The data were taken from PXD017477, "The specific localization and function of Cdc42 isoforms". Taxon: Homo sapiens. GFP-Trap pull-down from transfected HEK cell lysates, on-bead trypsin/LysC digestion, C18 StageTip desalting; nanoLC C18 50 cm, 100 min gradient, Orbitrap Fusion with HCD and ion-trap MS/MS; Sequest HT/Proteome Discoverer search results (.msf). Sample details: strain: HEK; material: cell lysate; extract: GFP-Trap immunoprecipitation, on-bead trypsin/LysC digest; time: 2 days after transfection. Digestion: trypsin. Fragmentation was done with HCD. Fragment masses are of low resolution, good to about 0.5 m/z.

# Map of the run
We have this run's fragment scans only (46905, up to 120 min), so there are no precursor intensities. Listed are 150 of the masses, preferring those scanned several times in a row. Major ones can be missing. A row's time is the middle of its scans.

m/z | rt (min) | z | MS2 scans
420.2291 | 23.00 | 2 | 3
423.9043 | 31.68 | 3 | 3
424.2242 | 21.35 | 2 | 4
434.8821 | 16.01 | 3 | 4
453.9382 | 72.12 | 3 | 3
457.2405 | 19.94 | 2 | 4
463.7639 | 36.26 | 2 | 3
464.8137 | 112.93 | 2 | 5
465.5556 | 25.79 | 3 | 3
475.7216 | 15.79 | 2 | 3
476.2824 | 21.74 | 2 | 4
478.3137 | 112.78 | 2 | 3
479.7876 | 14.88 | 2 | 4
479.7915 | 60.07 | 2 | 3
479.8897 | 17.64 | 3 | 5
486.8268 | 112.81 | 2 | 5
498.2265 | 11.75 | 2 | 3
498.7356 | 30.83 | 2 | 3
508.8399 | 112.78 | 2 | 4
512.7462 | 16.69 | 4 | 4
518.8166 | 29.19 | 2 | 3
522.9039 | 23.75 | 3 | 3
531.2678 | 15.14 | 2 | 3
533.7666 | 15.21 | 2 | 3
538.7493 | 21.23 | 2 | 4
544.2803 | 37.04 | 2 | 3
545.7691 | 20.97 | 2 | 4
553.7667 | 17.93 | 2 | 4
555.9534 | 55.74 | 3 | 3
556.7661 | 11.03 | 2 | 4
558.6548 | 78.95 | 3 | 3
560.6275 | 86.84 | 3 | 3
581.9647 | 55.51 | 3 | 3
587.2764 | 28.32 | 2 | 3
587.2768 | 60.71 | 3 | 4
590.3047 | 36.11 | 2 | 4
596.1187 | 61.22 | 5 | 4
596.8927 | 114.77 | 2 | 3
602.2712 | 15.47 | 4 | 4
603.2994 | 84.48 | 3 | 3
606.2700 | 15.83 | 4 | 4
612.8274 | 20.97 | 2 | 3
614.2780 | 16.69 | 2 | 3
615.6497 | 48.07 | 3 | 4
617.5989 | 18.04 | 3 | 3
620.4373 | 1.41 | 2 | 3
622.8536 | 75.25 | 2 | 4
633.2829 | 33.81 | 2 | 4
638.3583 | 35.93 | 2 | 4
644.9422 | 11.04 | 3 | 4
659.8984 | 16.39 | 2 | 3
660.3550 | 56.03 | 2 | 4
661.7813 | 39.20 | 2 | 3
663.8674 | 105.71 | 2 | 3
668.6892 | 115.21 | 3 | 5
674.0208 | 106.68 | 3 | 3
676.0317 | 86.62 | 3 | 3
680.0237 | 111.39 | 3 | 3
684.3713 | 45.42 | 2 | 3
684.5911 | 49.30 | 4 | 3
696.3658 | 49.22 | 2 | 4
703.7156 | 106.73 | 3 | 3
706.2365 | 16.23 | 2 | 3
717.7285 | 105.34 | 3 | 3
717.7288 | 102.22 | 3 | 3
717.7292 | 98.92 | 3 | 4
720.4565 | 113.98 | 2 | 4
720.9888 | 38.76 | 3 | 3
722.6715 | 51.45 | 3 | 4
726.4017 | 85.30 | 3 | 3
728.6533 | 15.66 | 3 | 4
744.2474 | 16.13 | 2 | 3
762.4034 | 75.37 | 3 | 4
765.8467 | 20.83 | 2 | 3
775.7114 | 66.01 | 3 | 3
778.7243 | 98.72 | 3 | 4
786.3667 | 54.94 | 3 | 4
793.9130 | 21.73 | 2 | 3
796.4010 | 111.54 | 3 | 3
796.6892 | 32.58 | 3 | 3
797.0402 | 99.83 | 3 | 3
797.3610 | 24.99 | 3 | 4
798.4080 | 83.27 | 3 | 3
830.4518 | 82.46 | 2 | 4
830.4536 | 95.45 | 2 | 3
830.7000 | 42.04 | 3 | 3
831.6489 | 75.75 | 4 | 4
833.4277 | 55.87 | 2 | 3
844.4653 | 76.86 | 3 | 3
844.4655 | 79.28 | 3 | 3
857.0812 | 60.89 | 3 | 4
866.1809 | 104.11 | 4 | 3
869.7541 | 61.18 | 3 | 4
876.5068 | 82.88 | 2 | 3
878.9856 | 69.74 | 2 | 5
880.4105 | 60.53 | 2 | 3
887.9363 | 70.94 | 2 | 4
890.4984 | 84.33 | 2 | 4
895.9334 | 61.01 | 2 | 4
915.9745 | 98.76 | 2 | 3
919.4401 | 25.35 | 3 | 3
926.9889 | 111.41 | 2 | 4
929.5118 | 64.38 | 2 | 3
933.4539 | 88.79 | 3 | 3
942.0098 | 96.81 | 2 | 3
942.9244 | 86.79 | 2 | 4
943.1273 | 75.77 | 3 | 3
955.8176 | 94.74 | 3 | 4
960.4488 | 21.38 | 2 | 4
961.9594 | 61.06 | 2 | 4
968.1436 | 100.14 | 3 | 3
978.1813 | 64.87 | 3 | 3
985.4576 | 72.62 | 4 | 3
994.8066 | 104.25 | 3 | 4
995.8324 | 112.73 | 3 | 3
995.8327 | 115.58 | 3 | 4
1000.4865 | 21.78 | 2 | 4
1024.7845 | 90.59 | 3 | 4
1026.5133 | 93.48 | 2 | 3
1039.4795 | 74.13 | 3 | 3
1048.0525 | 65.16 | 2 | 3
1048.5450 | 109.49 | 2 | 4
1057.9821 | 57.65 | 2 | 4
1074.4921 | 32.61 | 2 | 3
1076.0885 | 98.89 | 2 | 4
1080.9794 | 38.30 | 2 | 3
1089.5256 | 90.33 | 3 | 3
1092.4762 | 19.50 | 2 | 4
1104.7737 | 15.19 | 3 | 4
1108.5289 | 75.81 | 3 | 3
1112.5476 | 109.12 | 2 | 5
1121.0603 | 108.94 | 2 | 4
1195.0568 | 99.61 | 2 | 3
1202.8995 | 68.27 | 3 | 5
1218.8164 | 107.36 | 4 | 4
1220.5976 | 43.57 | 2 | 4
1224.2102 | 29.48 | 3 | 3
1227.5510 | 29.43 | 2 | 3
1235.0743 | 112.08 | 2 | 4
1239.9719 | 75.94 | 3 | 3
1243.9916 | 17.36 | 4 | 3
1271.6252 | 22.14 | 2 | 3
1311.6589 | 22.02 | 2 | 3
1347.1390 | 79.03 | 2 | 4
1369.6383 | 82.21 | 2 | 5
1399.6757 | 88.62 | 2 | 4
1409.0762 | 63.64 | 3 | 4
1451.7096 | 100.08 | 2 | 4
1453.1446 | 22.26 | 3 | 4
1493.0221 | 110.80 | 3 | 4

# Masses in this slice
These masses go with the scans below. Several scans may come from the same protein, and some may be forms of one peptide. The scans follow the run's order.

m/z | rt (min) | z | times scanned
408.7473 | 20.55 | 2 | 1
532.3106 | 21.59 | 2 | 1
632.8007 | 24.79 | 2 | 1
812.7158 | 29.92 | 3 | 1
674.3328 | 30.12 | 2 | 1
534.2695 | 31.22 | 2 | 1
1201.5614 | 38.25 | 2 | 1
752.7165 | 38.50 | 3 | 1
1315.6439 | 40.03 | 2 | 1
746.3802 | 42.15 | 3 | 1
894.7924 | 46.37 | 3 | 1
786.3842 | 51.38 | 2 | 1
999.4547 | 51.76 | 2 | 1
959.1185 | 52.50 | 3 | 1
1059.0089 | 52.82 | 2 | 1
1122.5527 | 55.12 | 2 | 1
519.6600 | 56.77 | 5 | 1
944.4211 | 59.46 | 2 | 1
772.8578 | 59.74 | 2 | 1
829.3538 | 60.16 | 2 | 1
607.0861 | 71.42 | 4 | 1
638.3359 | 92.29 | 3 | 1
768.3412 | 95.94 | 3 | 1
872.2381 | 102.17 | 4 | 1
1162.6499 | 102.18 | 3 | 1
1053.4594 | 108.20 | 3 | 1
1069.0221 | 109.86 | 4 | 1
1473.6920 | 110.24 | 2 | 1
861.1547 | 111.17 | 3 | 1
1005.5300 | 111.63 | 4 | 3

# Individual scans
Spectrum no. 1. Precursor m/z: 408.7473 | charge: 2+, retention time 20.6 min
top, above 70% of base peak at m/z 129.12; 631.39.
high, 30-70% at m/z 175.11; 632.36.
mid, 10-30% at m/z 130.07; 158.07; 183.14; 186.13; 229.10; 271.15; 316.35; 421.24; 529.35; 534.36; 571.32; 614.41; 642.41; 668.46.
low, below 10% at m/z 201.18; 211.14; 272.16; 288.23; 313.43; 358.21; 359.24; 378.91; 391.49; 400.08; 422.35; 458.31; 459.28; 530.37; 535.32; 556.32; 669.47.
Labelled peaks: y1 +R (175.11), y5 (529.35), b2 +MR (288.23), b4 +VA (458.31), b5 +L (571.32), b6 +A (642.41), y1-NH3 (158.07), y2-NH3 (229.10), y6-NH3 (668.46), b2-NH3 (271.15), a6 (614.41), precursor-H2O(2+) (400.08), y5 13C (530.37), y6-NH3 13C (669.47)
Best match: MRVALAR
Confidence in the match: 0.30
Runners-up: MRAVLAR - 0.15; MRGLLAR - 0.15; something unlisted - 0.40
The fragments do not clearly separate these candidates.

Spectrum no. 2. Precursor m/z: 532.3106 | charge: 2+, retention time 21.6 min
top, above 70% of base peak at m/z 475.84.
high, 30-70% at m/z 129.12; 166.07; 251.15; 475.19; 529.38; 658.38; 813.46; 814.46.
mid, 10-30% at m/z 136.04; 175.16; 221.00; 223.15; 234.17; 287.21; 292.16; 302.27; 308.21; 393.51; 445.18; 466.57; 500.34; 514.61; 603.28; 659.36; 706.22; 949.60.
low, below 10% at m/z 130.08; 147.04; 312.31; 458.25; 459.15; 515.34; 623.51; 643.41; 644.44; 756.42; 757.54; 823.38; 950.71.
Labelled peaks: y1 +K (147.04), y5 (643.41), y6 +L (756.42), y7 +G (813.46), y8(2+) +H (475.84), b2 +IH (251.15), b3 +G (308.21), y1-H2O (129.12), a2 (223.15), y7 13C (814.46)
Best match: IHGLGWRPK
Confidence in the match: 0.80
Runners-up: something unlisted - 0.20

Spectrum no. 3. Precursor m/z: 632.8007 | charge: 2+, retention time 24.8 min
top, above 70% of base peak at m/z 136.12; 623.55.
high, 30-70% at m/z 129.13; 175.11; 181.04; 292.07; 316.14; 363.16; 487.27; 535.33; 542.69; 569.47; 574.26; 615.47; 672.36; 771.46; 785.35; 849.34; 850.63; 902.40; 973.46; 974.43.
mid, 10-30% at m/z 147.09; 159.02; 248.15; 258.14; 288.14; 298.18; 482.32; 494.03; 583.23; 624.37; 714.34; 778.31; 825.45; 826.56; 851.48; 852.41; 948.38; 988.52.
Labelled peaks: y1 +R (175.11), y2 +I (288.14), y5 +CGS (535.33), y6 +H (672.36), y7 +V (771.46), y8 +M (902.40), y9 +A (973.46), y9(2+) (487.27), b2 +YQ (292.07), b3 +A (363.16), precursor-H2O(2+) (623.55), y9 13C (974.43)
Best match: YQAMVHCGSIR
Confidence in the match: 0.90
Runners-up: none close

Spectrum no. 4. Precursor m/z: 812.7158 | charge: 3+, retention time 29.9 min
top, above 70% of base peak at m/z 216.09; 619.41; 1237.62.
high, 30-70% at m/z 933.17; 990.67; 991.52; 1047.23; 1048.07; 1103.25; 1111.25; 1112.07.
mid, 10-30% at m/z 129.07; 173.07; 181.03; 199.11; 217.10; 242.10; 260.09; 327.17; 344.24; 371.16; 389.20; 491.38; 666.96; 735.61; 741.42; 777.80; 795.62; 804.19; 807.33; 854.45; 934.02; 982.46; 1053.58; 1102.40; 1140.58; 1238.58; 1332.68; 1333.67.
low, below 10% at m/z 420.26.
Labelled peaks: y11 (1332.68), y11(2+) (666.96), y16(2+) (933.17), y17(2+) +D (990.67), y18(2+) +L (1047.23), y19(2+) +Q (1111.25), y19(3+) (741.42), b2 +SQ (216.09), b3 +Q (344.24), y1-H2O (129.07), b2-NH3 (199.11), b3-NH3 (327.17), b8-H2O (854.45), y11 13C (1333.67)
Best match: SQQLDSNVTMPKSEDEEGWKK
Confidence in the match: 0.90
Runners-up: none close

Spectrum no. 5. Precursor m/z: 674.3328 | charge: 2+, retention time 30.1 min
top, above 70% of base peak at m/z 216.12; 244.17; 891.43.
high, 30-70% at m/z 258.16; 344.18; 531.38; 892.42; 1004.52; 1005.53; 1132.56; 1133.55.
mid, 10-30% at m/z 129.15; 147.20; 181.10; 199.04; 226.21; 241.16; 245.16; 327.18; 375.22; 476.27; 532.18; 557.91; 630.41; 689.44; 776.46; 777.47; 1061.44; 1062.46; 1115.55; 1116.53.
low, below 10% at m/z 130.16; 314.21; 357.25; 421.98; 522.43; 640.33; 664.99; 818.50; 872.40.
Compared with scan 4, this peptide measures about 1088.47 Da lighter. The peaks in common include scan 4's b2 and b3. Shifted by that mass: that scan's y11 to 244.17 (y2 here).
Labelled peaks: y1 +K (147.20), y2 +P (244.17), y3 +M (375.22), y4 +T (476.27), y6 +NV (689.44), y7 +S (776.46), y8 +D (891.43), y9 +L (1004.52), y10 +Q (1132.56), b2 +SQ (216.12), b3 +Q (344.18), b8 (872.40), y1-H2O (129.15), y2-H2O (226.21), y3-H2O (357.25), y10-NH3 (1115.55), y10-H2O(2+) (557.91), b2-NH3 (199.04), b3-NH3 (327.18), y7 13C (777.47), y8 13C (892.42), y9 13C (1005.53), y10-NH3 13C (1116.53), y10 13C (1133.55)
Best match: SQQLDSNVTMPK
Confidence in the match: 0.99
Runners-up: none close

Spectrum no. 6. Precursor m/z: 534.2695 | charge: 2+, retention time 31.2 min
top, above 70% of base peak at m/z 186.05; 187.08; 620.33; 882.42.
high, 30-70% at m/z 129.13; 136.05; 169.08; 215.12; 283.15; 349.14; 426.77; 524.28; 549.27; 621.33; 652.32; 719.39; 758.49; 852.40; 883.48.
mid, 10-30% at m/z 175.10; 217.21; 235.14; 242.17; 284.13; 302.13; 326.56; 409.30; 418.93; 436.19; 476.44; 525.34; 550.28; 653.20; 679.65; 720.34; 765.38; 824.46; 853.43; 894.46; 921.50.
Labelled peaks: y1 +R (175.10), y4 +ACS (436.19), y5 +L (549.27), y6 +A (620.33), y7 +V (719.39), y8 +Y (882.42), b2 +GQ (186.05), b3 +Y (349.14), b2-NH3 (169.08), immonium Y (136.05), y5 13C (550.28), y6 13C (621.33), y7 13C (720.34), y8 13C (883.48)
Best match: GQYVALACSR
Confidence in the match: 0.90
Runners-up: none close

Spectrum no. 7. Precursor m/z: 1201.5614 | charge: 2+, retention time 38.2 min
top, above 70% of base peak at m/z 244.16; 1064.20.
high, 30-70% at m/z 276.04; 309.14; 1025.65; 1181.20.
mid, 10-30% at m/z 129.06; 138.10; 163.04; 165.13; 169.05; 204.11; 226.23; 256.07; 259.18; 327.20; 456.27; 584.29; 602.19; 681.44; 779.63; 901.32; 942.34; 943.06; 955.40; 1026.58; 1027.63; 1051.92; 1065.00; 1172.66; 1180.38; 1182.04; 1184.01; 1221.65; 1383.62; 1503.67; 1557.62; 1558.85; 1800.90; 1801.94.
Labelled peaks: y2 +PK (244.16), y4 +PD (456.27), y6 +PK (681.44), y11 (1172.66), y14 +DCI (1503.67), y17 +PAE (1800.90), y17(2+) (901.32), y21(2+) (1064.20), b2 +FQ (276.04), b6 (602.19), y1-H2O (129.06), y2-H2O (226.23), b2-NH3 (259.18), y5 or b6-H2O (584.29), y17 13C (1801.94)
Best match: FQPASAPAEDCISSSTEPKPDPK
Confidence in the match: 0.90
Runners-up: none close

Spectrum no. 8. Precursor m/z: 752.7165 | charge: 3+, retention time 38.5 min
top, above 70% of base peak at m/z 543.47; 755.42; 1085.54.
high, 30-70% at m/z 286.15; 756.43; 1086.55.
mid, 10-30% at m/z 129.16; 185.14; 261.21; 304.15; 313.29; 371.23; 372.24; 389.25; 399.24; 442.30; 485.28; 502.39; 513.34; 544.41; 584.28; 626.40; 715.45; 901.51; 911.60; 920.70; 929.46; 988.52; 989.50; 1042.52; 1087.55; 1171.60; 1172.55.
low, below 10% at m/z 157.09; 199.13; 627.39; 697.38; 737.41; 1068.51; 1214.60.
Labelled peaks: y2 +NK (261.21), y3 +Q (389.25), y4 +I (502.39), y6 +NV (715.45), y8 +GE (901.51), y9 +S (988.52), y10 +P (1085.54), y10(2+) (543.47), y11 +E (1214.60), y17(2+) (920.70), b3 +ESS (304.15), b9 (929.46), b10 +L (1042.52), b11 +E (1171.60), y1-H2O (129.16), y3-H2O (371.23), y4-NH3 (485.28), y6-H2O (697.38), y14-H2O(2+) (755.42), b2-H2O (199.13), b3-H2O (286.15), b4-H2O (399.24), y5-NH3 or b6-NH3 (584.28), y17-H2O(2+) or b9-H2O (911.60), y9 13C (989.50), y10 13C (1086.55), b11 13C (1172.55)
Best match: ESSLPSKEALEPSGENVIQNK
Confidence in the match: 0.99
Runners-up: none close

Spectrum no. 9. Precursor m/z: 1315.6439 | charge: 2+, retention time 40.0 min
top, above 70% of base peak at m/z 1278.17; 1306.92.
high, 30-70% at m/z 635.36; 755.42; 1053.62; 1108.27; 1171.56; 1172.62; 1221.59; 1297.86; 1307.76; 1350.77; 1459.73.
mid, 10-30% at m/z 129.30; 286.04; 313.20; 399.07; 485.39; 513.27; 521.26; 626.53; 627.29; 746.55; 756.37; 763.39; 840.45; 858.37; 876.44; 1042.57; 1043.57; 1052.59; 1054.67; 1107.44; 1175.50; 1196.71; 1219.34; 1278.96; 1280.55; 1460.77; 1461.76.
Against scan 8, this peptide measures about 374.15 Da heavier. Recurring here: that scan's b10 and b11. Shifted by that mass, divided by the ion's charge: that scan's y2 to 635.36 (y6 here), y3 to 763.39 (y7 here), y4 to 876.44 (y8 here), y10 to 1459.73 (y14 here), y17(2+) to 1107.44 (y21(2+) here).
Labelled peaks: y5 (521.26), y6 +N (635.36), y7 +Q (763.39), y8 +I (876.44), y14 (1459.73), y21(2+) (1107.44), b8 (858.37), b10 +AL (1042.57), b11 +E (1171.56), b24(2+) (1278.17), b3-H2O (286.04), b4-H2O (399.07), b8-H2O (840.45), precursor-H2O(2+) (1306.92), b10 13C (1043.57), y14 13C (1460.77)
Best match: ESSLPSKEALEPSGENVIQNKESTG
Confidence in the match: 0.90
Runners-up: none close

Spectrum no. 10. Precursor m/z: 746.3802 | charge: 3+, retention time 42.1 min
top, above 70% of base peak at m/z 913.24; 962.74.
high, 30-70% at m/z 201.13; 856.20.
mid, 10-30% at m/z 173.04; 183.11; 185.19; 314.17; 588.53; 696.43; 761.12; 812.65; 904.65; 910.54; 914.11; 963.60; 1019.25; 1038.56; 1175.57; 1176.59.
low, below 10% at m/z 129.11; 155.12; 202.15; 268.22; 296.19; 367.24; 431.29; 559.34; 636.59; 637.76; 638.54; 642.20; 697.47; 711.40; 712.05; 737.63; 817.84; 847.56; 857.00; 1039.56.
Labelled peaks: y4 (431.29), y5 +Q (559.34), y6 +H (696.43), y8 +TL (910.54), y9 +Q (1038.56), y10 +H (1175.57), y10(2+) (588.53), y11(2+) +V (637.76), y12(2+) +F (711.40), y13(2+) +V (761.12), y14(2+) +C (812.65), y15(2+) +S (856.20), y16(2+) +N (913.24), y17(2+) +V (962.74), y17(3+) (642.20), y18(2+) +I (1019.25), b2 +EA (201.13), b3 +I (314.17), b2-H2O (183.11), b3-H2O (296.19), a2 (173.04), y6 13C (697.47), y9 13C (1039.56), y10 13C (1176.59)
Best match: EAIVNSCVFVHQTLHQANAR
Confidence in the match: 0.90
Runners-up: none close

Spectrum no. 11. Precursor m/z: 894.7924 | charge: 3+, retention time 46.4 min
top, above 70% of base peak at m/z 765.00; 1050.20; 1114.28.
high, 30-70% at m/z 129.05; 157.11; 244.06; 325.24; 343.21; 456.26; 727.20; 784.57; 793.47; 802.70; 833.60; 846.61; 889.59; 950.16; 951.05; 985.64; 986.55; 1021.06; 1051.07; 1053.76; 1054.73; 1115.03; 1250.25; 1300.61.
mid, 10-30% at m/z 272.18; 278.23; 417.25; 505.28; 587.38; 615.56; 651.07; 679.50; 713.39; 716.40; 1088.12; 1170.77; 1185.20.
Labelled peaks: y2 +MK (278.23), y4 +NI (505.28), y8 (985.64), y16(2+) (950.16), y18(2+) +EA (1050.20), y19(2+) +K (1114.28), y20(2+) +L (1170.77), y22(3+) +SA (833.60), b3 +ALS (272.18), b4 +A (343.21), b5 +L (456.26), b7 +KE (713.39), b8 +A (784.57), b19(2+) (1021.06), b21(3+) +HN (765.00), b22(3+) +I (802.70), b4-H2O (325.24), a2 (157.11), a3 (244.06), y8 13C (986.55)
Best match: ALSALKEAPETGEERDLMVHNIMK
Confidence in the match: 0.90
Runners-up: none close

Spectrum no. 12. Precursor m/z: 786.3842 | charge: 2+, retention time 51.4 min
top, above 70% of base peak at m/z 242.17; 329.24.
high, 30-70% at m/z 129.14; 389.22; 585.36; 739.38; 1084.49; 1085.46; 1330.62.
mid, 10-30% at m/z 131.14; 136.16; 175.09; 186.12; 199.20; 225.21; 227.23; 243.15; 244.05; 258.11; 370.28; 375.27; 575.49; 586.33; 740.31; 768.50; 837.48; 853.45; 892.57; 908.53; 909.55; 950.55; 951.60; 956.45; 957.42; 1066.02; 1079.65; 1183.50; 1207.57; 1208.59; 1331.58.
Labelled peaks: y1 +R (175.09), y3 +PG (329.24), y7 (739.38), y7(2+) (370.28), y8 +N (853.45), y9 +C (956.45), y11 +GA (1084.49), y12 +V (1183.50), y13 +F (1330.62), b2 +IQ (242.17), b3 +F (389.22), b2-NH3 (225.21), y7 13C (740.31), y9 13C (957.42), y11 13C (1085.46), y13 13C (1331.58)
Best match: IQFVGACNPPTDPGR
Confidence in the match: 0.90
Runners-up: none close

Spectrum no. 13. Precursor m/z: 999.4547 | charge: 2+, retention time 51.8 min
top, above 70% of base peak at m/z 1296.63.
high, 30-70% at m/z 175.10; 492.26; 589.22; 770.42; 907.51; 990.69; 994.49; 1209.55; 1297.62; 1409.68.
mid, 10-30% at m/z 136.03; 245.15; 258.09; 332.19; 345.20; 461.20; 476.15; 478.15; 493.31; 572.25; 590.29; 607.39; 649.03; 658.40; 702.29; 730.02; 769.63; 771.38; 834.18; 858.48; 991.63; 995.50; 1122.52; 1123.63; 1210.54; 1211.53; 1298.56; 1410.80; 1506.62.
Labelled peaks: y1 +R (175.10), y3 +GL (345.20), y4 +F (492.26), y5 +D (607.39), y6 +Y (770.42), y7 +H (907.51), y8 +S (994.49), y9 +Q (1122.52), y10 +S (1209.55), y11 +S (1296.63), y11(2+) (649.03), y12 +L (1409.68), y13(2+) +Q (769.63), y14(2+) +E (834.18), b3 +LCD (332.19), b4 +E (461.20), b5 +Q (589.22), b6 +L (702.29), b13 (1506.62), b5-NH3 (572.25), b8-H2O (858.48), precursor-H2O(2+) (990.69), immonium Y (136.03), y4 13C (493.31), y8 13C (995.50), y9 13C (1123.63), y11 13C (1297.62), y12 13C (1410.80)
Best match: LCDEQLSSQSHYDFGLR
Confidence in the match: 0.90
Runners-up: none close

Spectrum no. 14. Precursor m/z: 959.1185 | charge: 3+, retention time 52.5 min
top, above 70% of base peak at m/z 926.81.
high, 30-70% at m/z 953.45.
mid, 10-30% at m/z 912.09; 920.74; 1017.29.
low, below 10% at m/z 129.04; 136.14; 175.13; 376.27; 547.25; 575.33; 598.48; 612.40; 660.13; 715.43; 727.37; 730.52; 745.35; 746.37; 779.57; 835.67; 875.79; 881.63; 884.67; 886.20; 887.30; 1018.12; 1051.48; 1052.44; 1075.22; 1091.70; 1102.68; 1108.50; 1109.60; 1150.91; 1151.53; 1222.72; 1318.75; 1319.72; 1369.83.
Labelled peaks: y11 (1108.50), y13 +PL (1318.75), y13(2+) (660.13), y19(2+) (1017.29), b5 (575.33), b10(2+) (598.48), b13(2+) +SFQ (779.57), b15(2+) +PL (884.67), b7-H3PO4 (745.35), b15-H3PO4(2+) (835.67), b17-H3PO4(2+) or a8 (912.09), precursor-H3PO4(3+) (926.81), precursor-H2O(3+) (953.45), b7-H3PO4 13C (746.37), y11 13C (1109.60), y13 13C (1319.72)
Best match: ESSRDTS[Phospho]PVRSFQPLGPGYGISQSSR
Confidence in the match: 0.75
Runners-up: ESSRDT[Phospho]SPVRSFQPLGPGYGISQSSR - 0.05; something unlisted - 0.20
The doubt is over which residue is modified.

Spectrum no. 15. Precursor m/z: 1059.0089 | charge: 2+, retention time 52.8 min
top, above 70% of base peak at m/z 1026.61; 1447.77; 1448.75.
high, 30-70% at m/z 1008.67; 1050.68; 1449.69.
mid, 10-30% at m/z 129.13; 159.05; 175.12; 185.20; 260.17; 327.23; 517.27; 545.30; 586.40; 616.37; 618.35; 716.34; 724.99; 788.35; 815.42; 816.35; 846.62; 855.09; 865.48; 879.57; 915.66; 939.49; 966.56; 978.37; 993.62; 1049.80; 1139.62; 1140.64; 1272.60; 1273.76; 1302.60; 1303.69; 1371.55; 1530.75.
Labelled peaks: y8 (939.49), y9 +S (1026.61), y10 +L (1139.62), y11 +Y (1302.60), y13 +EV (1530.75), y17(2+) (915.66), b7 (716.34), b8 +V (815.42), b9 +Y (978.37), b12(2+) +LSG (618.35), y1-H2O (129.13), y4-NH3 (517.27), y7-NH3 (865.48), b3-H2O (327.23), a2 (260.17), precursor-H2O(2+) (1049.80), y10 13C (1140.64), y11 13C (1303.69)
Best match: WTGGGKEVYLSGSFNNWSK
Confidence in the match: 0.90
Runners-up: none close

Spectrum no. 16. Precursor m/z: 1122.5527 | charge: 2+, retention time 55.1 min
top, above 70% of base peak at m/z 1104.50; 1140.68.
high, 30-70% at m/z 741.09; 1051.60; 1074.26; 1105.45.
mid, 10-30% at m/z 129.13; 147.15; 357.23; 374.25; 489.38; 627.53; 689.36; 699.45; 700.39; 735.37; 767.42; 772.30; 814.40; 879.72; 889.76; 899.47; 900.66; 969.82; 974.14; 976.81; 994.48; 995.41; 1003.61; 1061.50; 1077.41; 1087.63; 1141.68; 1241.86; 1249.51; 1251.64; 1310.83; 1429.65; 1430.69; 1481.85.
Labelled peaks: y1 +K (147.15), y3 +QV (374.25), y4 +D (489.38), y8 (889.76), y11 +PPG (1140.68), y12 +T (1241.86), y19(2+) (1051.60), b9 (1003.61), b10 +T (1104.50), y1-H2O (129.13), y3-NH3 (357.23), y7-H2O (814.40), b10 13C (1105.45), y11 13C (1141.68)
Best match: AAREECPVFTPPGGETLDQVK
Confidence in the match: 0.90
Runners-up: none close

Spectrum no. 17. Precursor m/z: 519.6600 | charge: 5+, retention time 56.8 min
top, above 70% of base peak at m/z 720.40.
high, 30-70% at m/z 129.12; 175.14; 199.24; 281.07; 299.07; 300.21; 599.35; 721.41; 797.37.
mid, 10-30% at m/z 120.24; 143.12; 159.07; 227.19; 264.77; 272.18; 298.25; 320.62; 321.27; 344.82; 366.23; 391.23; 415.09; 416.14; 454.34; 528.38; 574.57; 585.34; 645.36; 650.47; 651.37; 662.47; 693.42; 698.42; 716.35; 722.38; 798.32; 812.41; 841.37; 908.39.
Labelled peaks: y1 +R (175.14), y3 +LC (391.23), y4 +H (528.38), y4(2+) (264.77), y5 +A (599.35), y7 +LE (841.37), b2 +IL (227.19), b6 (693.42), a2 (199.24)
Best match: ILDHLTMIDNKNESELEAHLCR
Confidence in the match: 0.90
Runners-up: none close

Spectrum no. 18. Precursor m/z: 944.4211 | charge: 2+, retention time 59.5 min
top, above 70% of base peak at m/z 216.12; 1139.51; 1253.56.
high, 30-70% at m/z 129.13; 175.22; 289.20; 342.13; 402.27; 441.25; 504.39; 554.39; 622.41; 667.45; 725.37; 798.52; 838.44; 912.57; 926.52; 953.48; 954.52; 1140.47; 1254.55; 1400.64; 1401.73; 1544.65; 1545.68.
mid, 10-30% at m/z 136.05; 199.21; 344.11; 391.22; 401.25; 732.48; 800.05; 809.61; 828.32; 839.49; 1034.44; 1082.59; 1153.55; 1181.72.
Labelled peaks: y1 +R (175.22), y2 +N (289.20), y3 +I (402.27), y5 +GY (622.41), y6 +C (725.37), y7 +I (838.44), y8 +D (953.48), y9 +E (1082.59), y10 +G (1139.51), y11 +N (1253.56), y12 +F (1400.64), y14 +GS (1544.65), b2 +SQ (216.12), b3 +Q (344.11), b4 +G (401.25), b2-NH3 (199.21), b7-NH3 (732.48), immonium Y (136.05), y7 13C (839.49), y8 13C (954.52), y10 13C (1140.47), y11 13C (1254.55), y12 13C (1401.73), y14 13C (1545.68)
Best match: SQQGSFNGEDICGYINR
Confidence in the match: 0.90
Runners-up: none close

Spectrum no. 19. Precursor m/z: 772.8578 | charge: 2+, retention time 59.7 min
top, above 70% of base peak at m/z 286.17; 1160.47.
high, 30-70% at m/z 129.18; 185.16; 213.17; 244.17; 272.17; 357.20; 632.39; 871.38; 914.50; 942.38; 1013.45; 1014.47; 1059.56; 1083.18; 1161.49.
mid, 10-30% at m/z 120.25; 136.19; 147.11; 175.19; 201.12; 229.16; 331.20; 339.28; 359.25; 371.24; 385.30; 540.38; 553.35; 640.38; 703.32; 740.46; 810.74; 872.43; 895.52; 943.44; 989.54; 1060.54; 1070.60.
Labelled peaks: y1 +K (147.11), y5 (553.35), y6 +S (640.38), y8 +CQ (871.38), y9 +A (942.38), y10 +A (1013.45), y11 +F (1160.47), b2 +ID (229.16), b3 +G (286.17), b4 +V (385.30), y1-H2O (129.18), y2-H2O (244.17), a2 (201.12), a4 (357.20), immonium F (120.25), y8 13C (872.43), y9 13C (943.44), y10 13C (1014.47), y11 13C (1161.49)
Best match: IDGVFAACQSGSFDK
Confidence in the match: 0.90
Runners-up: none close

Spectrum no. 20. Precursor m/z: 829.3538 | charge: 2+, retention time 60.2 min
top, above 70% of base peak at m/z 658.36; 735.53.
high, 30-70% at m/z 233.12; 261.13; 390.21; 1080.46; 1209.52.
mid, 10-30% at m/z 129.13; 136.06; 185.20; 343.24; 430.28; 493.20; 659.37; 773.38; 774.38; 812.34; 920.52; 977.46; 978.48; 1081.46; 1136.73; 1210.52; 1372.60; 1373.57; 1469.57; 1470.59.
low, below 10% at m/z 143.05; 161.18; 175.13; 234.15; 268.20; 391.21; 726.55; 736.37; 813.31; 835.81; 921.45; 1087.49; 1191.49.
Labelled peaks: y1 +R (175.13), y3 +PA (343.24), y4 +S (430.28), y6 +PM (658.36), y7 +D (773.38), y8 +F (920.52), y9 +G (977.46), y10 +C (1080.46), y11 +E (1209.52), y12 +Y (1372.60), y13 +P (1469.57), y13(2+) (735.53), y11-H2O (1191.49), y13-H2O(2+) (726.55), b3-H2O (268.20), a2 (161.18), immonium Y (136.06), y6 13C (659.37), y7 13C (774.38), y8 13C (921.45), y9 13C (978.48), y10 13C (1081.46), y12 13C (1373.57), y13 13C (1470.59)
Best match: STPYECGFDPMSPAR
Confidence in the match: 0.90
Runners-up: none close

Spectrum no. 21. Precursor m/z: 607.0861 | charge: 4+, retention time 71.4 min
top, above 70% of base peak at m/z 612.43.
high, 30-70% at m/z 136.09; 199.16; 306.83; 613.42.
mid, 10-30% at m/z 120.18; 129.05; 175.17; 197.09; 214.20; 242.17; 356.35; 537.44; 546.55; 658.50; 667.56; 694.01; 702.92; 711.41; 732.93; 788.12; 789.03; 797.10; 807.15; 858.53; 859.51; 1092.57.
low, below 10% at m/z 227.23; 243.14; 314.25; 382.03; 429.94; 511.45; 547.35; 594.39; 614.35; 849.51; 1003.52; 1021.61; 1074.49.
Labelled peaks: y1 +R (175.17), y5 (612.43), y5(2+) (306.83), y6 +V (711.41), y6(2+) (356.35), y7 +F (858.53), y7(2+) (429.94), y8 +Y (1021.61), b2 +QI (242.17), b10(2+) (546.55), b12(2+) +LE (667.56), b13(2+) +A (702.92), b10-H2O(2+) (537.44), b12-H2O(2+) (658.50), a2 (214.20), b13-H2O(2+) or y18-H2O(3+) (694.01), y9 or y19(2+) (1092.57), immonium F (120.18), immonium Y (136.09), y5 13C (613.42)
Best match: QISQEHTPVALEAYFVPLVKR
Confidence in the match: 0.90
Runners-up: none close

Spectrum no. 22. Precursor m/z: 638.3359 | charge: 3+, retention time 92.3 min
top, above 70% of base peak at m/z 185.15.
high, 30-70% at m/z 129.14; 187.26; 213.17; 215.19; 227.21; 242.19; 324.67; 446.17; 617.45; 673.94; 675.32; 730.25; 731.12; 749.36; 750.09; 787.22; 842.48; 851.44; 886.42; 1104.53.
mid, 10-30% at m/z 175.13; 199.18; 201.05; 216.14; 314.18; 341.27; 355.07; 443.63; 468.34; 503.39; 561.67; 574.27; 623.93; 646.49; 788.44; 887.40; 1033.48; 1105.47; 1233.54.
Labelled peaks: y1 +R (175.13), y4 +PSS (446.17), y6 +AE (646.49), y7 +C (749.36), y8 +H (886.42), y8(2+) (443.63), y9 +F (1033.48), y10 +A (1104.53), y11 +E (1233.54), y11(2+) (617.45), y12(2+) +L (673.94), y13(2+) +L (730.25), y14(2+) +L (787.22), b2 +VL (213.17), b3 +Q (341.27), a2 (185.15), b10-H2O(2+) or b10-NH3(2+) (574.27), y8 13C (887.40), y10 13C (1105.47)
Best match: VLQLLLEAFHCAEPSSR
Confidence in the match: 0.90
Runners-up: none close

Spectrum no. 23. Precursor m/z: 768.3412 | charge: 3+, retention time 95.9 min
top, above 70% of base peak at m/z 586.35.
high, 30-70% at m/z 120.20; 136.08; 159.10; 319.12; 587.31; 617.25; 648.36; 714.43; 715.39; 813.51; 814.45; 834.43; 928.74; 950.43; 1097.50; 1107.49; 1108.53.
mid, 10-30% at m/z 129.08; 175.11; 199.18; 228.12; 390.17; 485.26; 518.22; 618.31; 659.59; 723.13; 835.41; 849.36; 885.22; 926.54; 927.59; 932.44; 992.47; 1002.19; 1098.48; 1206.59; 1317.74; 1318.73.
Labelled peaks: y1 +R (175.11), y3 +YF (485.26), y4 +Y (648.36), y5 +W (834.43), y7 +SA (992.47), y8 +D (1107.49), y9 +V (1206.59), b7 (849.36), b8 +T (950.43), b9 +F (1097.50), b8-H2O (932.44), a1 (129.08), immonium F (120.20), immonium Y (136.08), immonium W (159.10), y5 13C (835.41), b9 13C (1098.48), y8 13C (1108.53)
Best match: RETDTMDTFVDSAWYYFR
Confidence in the match: 0.99
Runners-up: none close

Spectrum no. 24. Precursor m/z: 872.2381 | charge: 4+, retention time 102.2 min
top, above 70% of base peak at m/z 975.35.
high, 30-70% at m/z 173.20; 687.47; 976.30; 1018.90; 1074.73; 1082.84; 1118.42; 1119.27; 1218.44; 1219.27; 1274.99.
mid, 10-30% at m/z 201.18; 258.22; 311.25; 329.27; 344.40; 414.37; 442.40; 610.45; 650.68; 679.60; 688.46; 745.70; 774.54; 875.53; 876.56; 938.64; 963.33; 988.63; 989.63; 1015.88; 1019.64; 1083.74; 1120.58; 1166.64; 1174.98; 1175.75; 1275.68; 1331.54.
Labelled peaks: y6 (687.47), y6(2+) (344.40), y7 +S (774.54), y8 +T (875.53), y9 +L (988.63), y19(2+) (975.35), y19(3+) (650.68), y20(2+) +S (1018.90), y20(3+) (679.60), y21(2+) +Q (1082.84), y22(2+) +A (1118.42), y23(2+) +L (1174.98), y24(2+) +S (1218.44), y25(2+) +L (1274.99), y26(2+) +L (1331.54), y30(3+) (1015.88), b2 +SL (201.18), b3 +G (258.22), b4 +A (329.27), b5 +L (442.40), b10 (938.64), b4-H2O (311.25), a2 (173.20), a5 (414.37), y6 13C (688.46), y8 13C (876.56), y9 13C (989.63)
Best match: SLGALTGPQLLSLAQSPAGSHVLDAILTSPSVTRK
Confidence in the match: 0.99
Runners-up: none close

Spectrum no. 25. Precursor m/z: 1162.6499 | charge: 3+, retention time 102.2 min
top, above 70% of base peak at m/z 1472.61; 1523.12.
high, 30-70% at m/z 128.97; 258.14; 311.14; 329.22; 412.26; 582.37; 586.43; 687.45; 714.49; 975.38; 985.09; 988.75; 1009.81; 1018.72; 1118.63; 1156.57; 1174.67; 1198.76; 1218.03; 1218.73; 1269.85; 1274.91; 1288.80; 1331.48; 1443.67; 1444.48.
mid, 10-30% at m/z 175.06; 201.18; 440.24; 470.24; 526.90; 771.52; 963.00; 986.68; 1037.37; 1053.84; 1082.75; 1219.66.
Same neutral mass as scan 24, in a different charge state and at about the same time. Recurring here: scan 24's y9, y19(2+), y20(2+), y21(2+), y23(2+), y24(2+), y25(2+) and y26(2+).
Labelled peaks: y6 (687.45), y9 +LTS (988.75), y19(2+) (975.38), y20(2+) +S (1018.72), y21(2+) +Q (1082.75), y23(2+) +LA (1174.67), y24(2+) +S (1218.03), y25(2+) +L (1274.91), y26(2+) +L (1331.48), y28(2+) +PQ (1443.67), y28(3+) (963.00), y29(2+) +G (1472.61), y30(2+) +T (1523.12), b2 +SL (201.18), b3 +G (258.14), b4 +A (329.22), b10(2+) (470.24), b4-H2O (311.14), b7-H2O (582.37), b21-H2O(2+) (985.09)
Best match: SLGALTGPQLLSLAQSPAGSHVLDAILTSPSVTRK
Confidence in the match: 0.90
Runners-up: none close

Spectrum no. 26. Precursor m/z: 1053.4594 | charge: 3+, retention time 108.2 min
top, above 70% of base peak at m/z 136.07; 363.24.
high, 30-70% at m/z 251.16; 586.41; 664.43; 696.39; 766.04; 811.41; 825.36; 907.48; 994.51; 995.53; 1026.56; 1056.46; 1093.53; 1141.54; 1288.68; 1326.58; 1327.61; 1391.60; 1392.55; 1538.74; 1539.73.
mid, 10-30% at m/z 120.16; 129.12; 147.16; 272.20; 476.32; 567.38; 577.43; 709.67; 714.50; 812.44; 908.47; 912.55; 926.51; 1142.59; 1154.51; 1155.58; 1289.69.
Labelled peaks: y1 +K (147.16), y3 +SE (363.24), y4 +I (476.32), y5 +T (577.43), y6 +S (664.43), y7 +F (811.41), y8 +T (912.55), y9 +N (1026.56), y10 +D (1141.54), y11 +F (1288.68), y12 +C (1391.60), y13 +F (1538.74), b7 (696.39), b8 +E (825.36), b9 +T (926.51), b11 +EV (1154.51), b13 +GD (1326.58), y1-H2O (129.12), immonium F (120.16), immonium Y (136.07), y10 13C (1142.59), b11 13C (1155.58), y11 13C (1289.69), b13 13C (1327.61), y12 13C (1392.55), y13 13C (1539.73)
Best match: SDGVHTVETEVGDYMFCFDNTFSTISEK
Confidence in the match: 0.90
Runners-up: none close

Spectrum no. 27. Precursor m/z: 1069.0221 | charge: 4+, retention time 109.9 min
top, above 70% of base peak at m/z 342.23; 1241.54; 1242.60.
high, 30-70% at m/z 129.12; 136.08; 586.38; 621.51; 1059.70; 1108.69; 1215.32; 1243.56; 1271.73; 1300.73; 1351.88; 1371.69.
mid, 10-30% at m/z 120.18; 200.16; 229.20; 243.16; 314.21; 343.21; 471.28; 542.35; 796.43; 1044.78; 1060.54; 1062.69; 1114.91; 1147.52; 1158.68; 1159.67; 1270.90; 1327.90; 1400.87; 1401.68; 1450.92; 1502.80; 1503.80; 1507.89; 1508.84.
Labelled peaks: y11 (1241.54), y11(2+) (621.51), y19(2+) (1059.70), y25(2+) (1400.87), y27(2+) +DV (1507.89), y30(3+) +TNL (1114.91), b3 +IDL (342.23), y1-H2O (129.12), a3 (314.21), b2 or y2-NH3 (229.20), immonium F (120.18), immonium Y (136.08), y11 13C (1242.60)
Best match: IDLIEAGAFTNLDVVFMAHPSQENAAYLPDMAEHDVTVK at M+1
Confidence in the match: 0.55
Runners-up: something unlisted - 0.45

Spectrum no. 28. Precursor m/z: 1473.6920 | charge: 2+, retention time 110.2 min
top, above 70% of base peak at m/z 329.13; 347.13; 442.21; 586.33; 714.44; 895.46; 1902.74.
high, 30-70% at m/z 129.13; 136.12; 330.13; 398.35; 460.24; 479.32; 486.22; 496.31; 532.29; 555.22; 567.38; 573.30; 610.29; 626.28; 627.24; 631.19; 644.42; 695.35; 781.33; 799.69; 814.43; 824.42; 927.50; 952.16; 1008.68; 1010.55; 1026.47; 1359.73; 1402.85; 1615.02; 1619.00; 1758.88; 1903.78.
Labelled peaks: y4 (479.32), y5 +M (610.29), y7 +TL (824.42), y8 +A (895.46), y12 (1359.73), y17 (1902.74), y17(2+) (952.16), b3 +MNT (347.13), b4 +L (460.24), b5 +L (573.30), b6 +A (644.42), b17 (1758.88), y1-H2O (129.13), b3-H2O (329.13), b4-H2O (442.21), b5-H2O (555.22), b6-H2O (626.28), b6-NH3 (627.24), b9-NH3 (927.50), b10-NH3 (1026.47), immonium Y (136.12), y17 13C (1903.78)
Best match: MNTLLANGEVPGLFEGDEYATLMTQCK at M+1
Confidence in the match: 0.85
Runners-up: something unlisted - 0.15

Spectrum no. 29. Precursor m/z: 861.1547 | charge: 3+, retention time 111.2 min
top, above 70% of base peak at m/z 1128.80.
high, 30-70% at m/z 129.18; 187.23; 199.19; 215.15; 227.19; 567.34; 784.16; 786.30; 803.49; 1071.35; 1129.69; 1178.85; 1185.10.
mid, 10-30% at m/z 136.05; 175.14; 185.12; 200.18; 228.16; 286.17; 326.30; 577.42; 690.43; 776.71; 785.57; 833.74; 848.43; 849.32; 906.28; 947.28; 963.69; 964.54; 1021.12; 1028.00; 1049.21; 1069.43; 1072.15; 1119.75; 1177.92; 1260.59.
Labelled peaks: y1 +R (175.14), y5 (577.42), y6 +I (690.43), y7 +L (803.49), y14(2+) (784.16), y15(2+) +E (848.43), y16(2+) +D (906.28), y17(2+) +D (963.69), y18(2+) +K (1028.00), y19(2+) +S (1071.35), y20(2+) +D (1128.80), y21(2+) +V (1177.92), b2 +LL (227.19), b3 +V (326.30), b14(2+) (776.71), b15(2+) +N (833.74), y7-H2O (785.57), y20-H2O(2+) (1119.75), a2 (199.19)
Best match: LLVDSKDDERVPALNLLICLVSR
Confidence in the match: 0.90
Runners-up: none close

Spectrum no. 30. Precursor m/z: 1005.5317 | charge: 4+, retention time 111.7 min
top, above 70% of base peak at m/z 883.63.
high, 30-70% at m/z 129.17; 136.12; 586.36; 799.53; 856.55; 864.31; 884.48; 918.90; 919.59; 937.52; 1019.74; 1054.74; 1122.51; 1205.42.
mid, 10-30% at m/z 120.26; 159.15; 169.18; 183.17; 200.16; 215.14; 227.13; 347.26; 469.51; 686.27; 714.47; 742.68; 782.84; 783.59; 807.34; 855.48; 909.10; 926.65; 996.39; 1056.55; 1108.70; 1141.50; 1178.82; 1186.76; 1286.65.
Labelled peaks: y6 (783.59), y8 +PG (937.52), y8(2+) (469.51), y14(2+) (799.53), y16(2+) +PA (883.63), y17(2+) +A (918.90), y20(2+) +ASI (1054.74), b14(2+) (807.34), b15(2+) +L (864.31), y1-H2O (129.17), a2 (215.14), immonium F (120.26), immonium W (159.15)
Best match: ELGLQAIDNQREVFLLAASIAPAGPTFEEPGTVHIWK at M+1
Confidence in the match: 0.65
Runners-up: ELGLQAIDN[Deamidated]QREVFLLAASIAPAGPTFEEPGTVHIWK - 0.05; ELGLQ[Deamidated]AIDNQREVFLLAASIAPAGPTFEEPGTVHIWK - 0.05; ELGLQAIDNQ[Deamidated]REVFLLAASIAPAGPTFEEPGTVHIWK - 0.05; something unlisted - 0.20

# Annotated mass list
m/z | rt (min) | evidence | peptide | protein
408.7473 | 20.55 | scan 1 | MRVALAR (only a guess) | -
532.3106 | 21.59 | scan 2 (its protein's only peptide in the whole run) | IHGLGWRPK (uncertain) | TGDS, if the peptide is right (rests on one peptide)
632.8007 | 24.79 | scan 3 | YQAMVHCGSIR | GTPBP1
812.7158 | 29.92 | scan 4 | SQQLDSNVTMPKSEDEEGWKK | GEMIN2
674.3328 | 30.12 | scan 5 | SQQLDSNVTMPK | GEMIN2
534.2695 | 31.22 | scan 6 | GQYVALACSR | NOP9
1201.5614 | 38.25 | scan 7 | FQPASAPAEDCISSSTEPKPDPK | CKAP5
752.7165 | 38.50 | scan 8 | ESSLPSKEALEPSGENVIQNK | ERLIN1
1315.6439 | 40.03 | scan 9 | ESSLPSKEALEPSGENVIQNKESTG | ERLIN1
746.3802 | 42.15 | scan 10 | EAIVNSCVFVHQTLHQANAR | DYNC1H1
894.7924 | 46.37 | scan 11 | ALSALKEAPETGEERDLMVHNIMK | NOP9
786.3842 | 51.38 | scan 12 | IQFVGACNPPTDPGR | DYNC1H1
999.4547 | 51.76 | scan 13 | LCDEQLSSQSHYDFGLR | DYNC1H1
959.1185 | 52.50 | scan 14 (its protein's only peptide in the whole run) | ESSRDTS[Phospho]PVRSFQPLGPGYGISQSSR (uncertain) | CLASP2, if the peptide is right (rests on one peptide)
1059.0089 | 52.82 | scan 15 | WTGGGKEVYLSGSFNNWSK | PRKAB1
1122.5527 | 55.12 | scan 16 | AAREECPVFTPPGGETLDQVK | TIGAR
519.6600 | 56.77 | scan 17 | ILDHLTMIDNKNESELEAHLCR | CKAP5
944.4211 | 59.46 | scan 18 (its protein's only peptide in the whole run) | SQQGSFNGEDICGYINR | ESPNL (rests on one peptide)
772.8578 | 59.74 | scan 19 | IDGVFAACQSGSFDK | RFC4
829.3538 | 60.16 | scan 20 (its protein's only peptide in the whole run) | STPYECGFDPMSPAR | MT-ND3 (rests on one peptide)
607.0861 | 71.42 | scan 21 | QISQEHTPVALEAYFVPLVKR | PPP2R1B
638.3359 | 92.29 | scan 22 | VLQLLLEAFHCAEPSSR | NOP9
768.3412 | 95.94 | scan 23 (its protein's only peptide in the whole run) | RETDTMDTFVDSAWYYFR | LARS2 (rests on one peptide)
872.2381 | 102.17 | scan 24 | SLGALTGPQLLSLAQSPAGSHVLDAILTSPSVTRK | NOP9
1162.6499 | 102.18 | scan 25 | SLGALTGPQLLSLAQSPAGSHVLDAILTSPSVTRK | NOP9
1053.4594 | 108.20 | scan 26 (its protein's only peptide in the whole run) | SDGVHTVETEVGDYMFCFDNTFSTISEK | TMED5 (rests on one peptide)
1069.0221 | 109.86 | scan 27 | IDLIEAGAFTNLDVVFMAHPSQENAAYLPDMAEHDVTVK at M+1 (uncertain) | PM20D2, if the peptide is right
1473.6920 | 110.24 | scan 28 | MNTLLANGEVPGLFEGDEYATLMTQCK at M+1 | DYNC1H1
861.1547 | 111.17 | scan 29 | LLVDSKDDERVPALNLLICLVSR | GEMIN2
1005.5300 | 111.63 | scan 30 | ELGLQAIDNQREVFLLAASIAPAGPTFEEPGTVHIWK at M+1 (modification uncertain) | ARL10

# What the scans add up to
- Scans 4, 5 and 29: 3 peptides of Gem-associated protein 2 (GEMIN2, O14893). These scans cover residues 126-146 and 246-268 of its 280 residues.
- Scans 6, 11, 22, 24 and 25: 4 peptides of Nucleolar protein 9 (NOP9, Q86U38). These scans cover residues 68-91, 422-438, 505-539 and 550-559 of its 636 residues.
- Scans 7 and 17: 2 peptides of Cytoskeleton-associated protein 5 (CKAP5, Q14008). These scans cover residues 1103-1125 and 1775-1796 of its 2032 residues.
- Scans 8 and 9: 2 peptides of Erlin-1 (ERLIN1, O75477). These scans cover residues 324-348 of its 348 residues.
- Scans 10, 12, 13 and 28: 4 peptides of Cytoplasmic dynein 1 heavy chain 1 (DYNC1H1, Q14204). These scans cover residues 2075-2091, 2706-2720, 3008-3034 and 3141-3160 of its 4646 residues.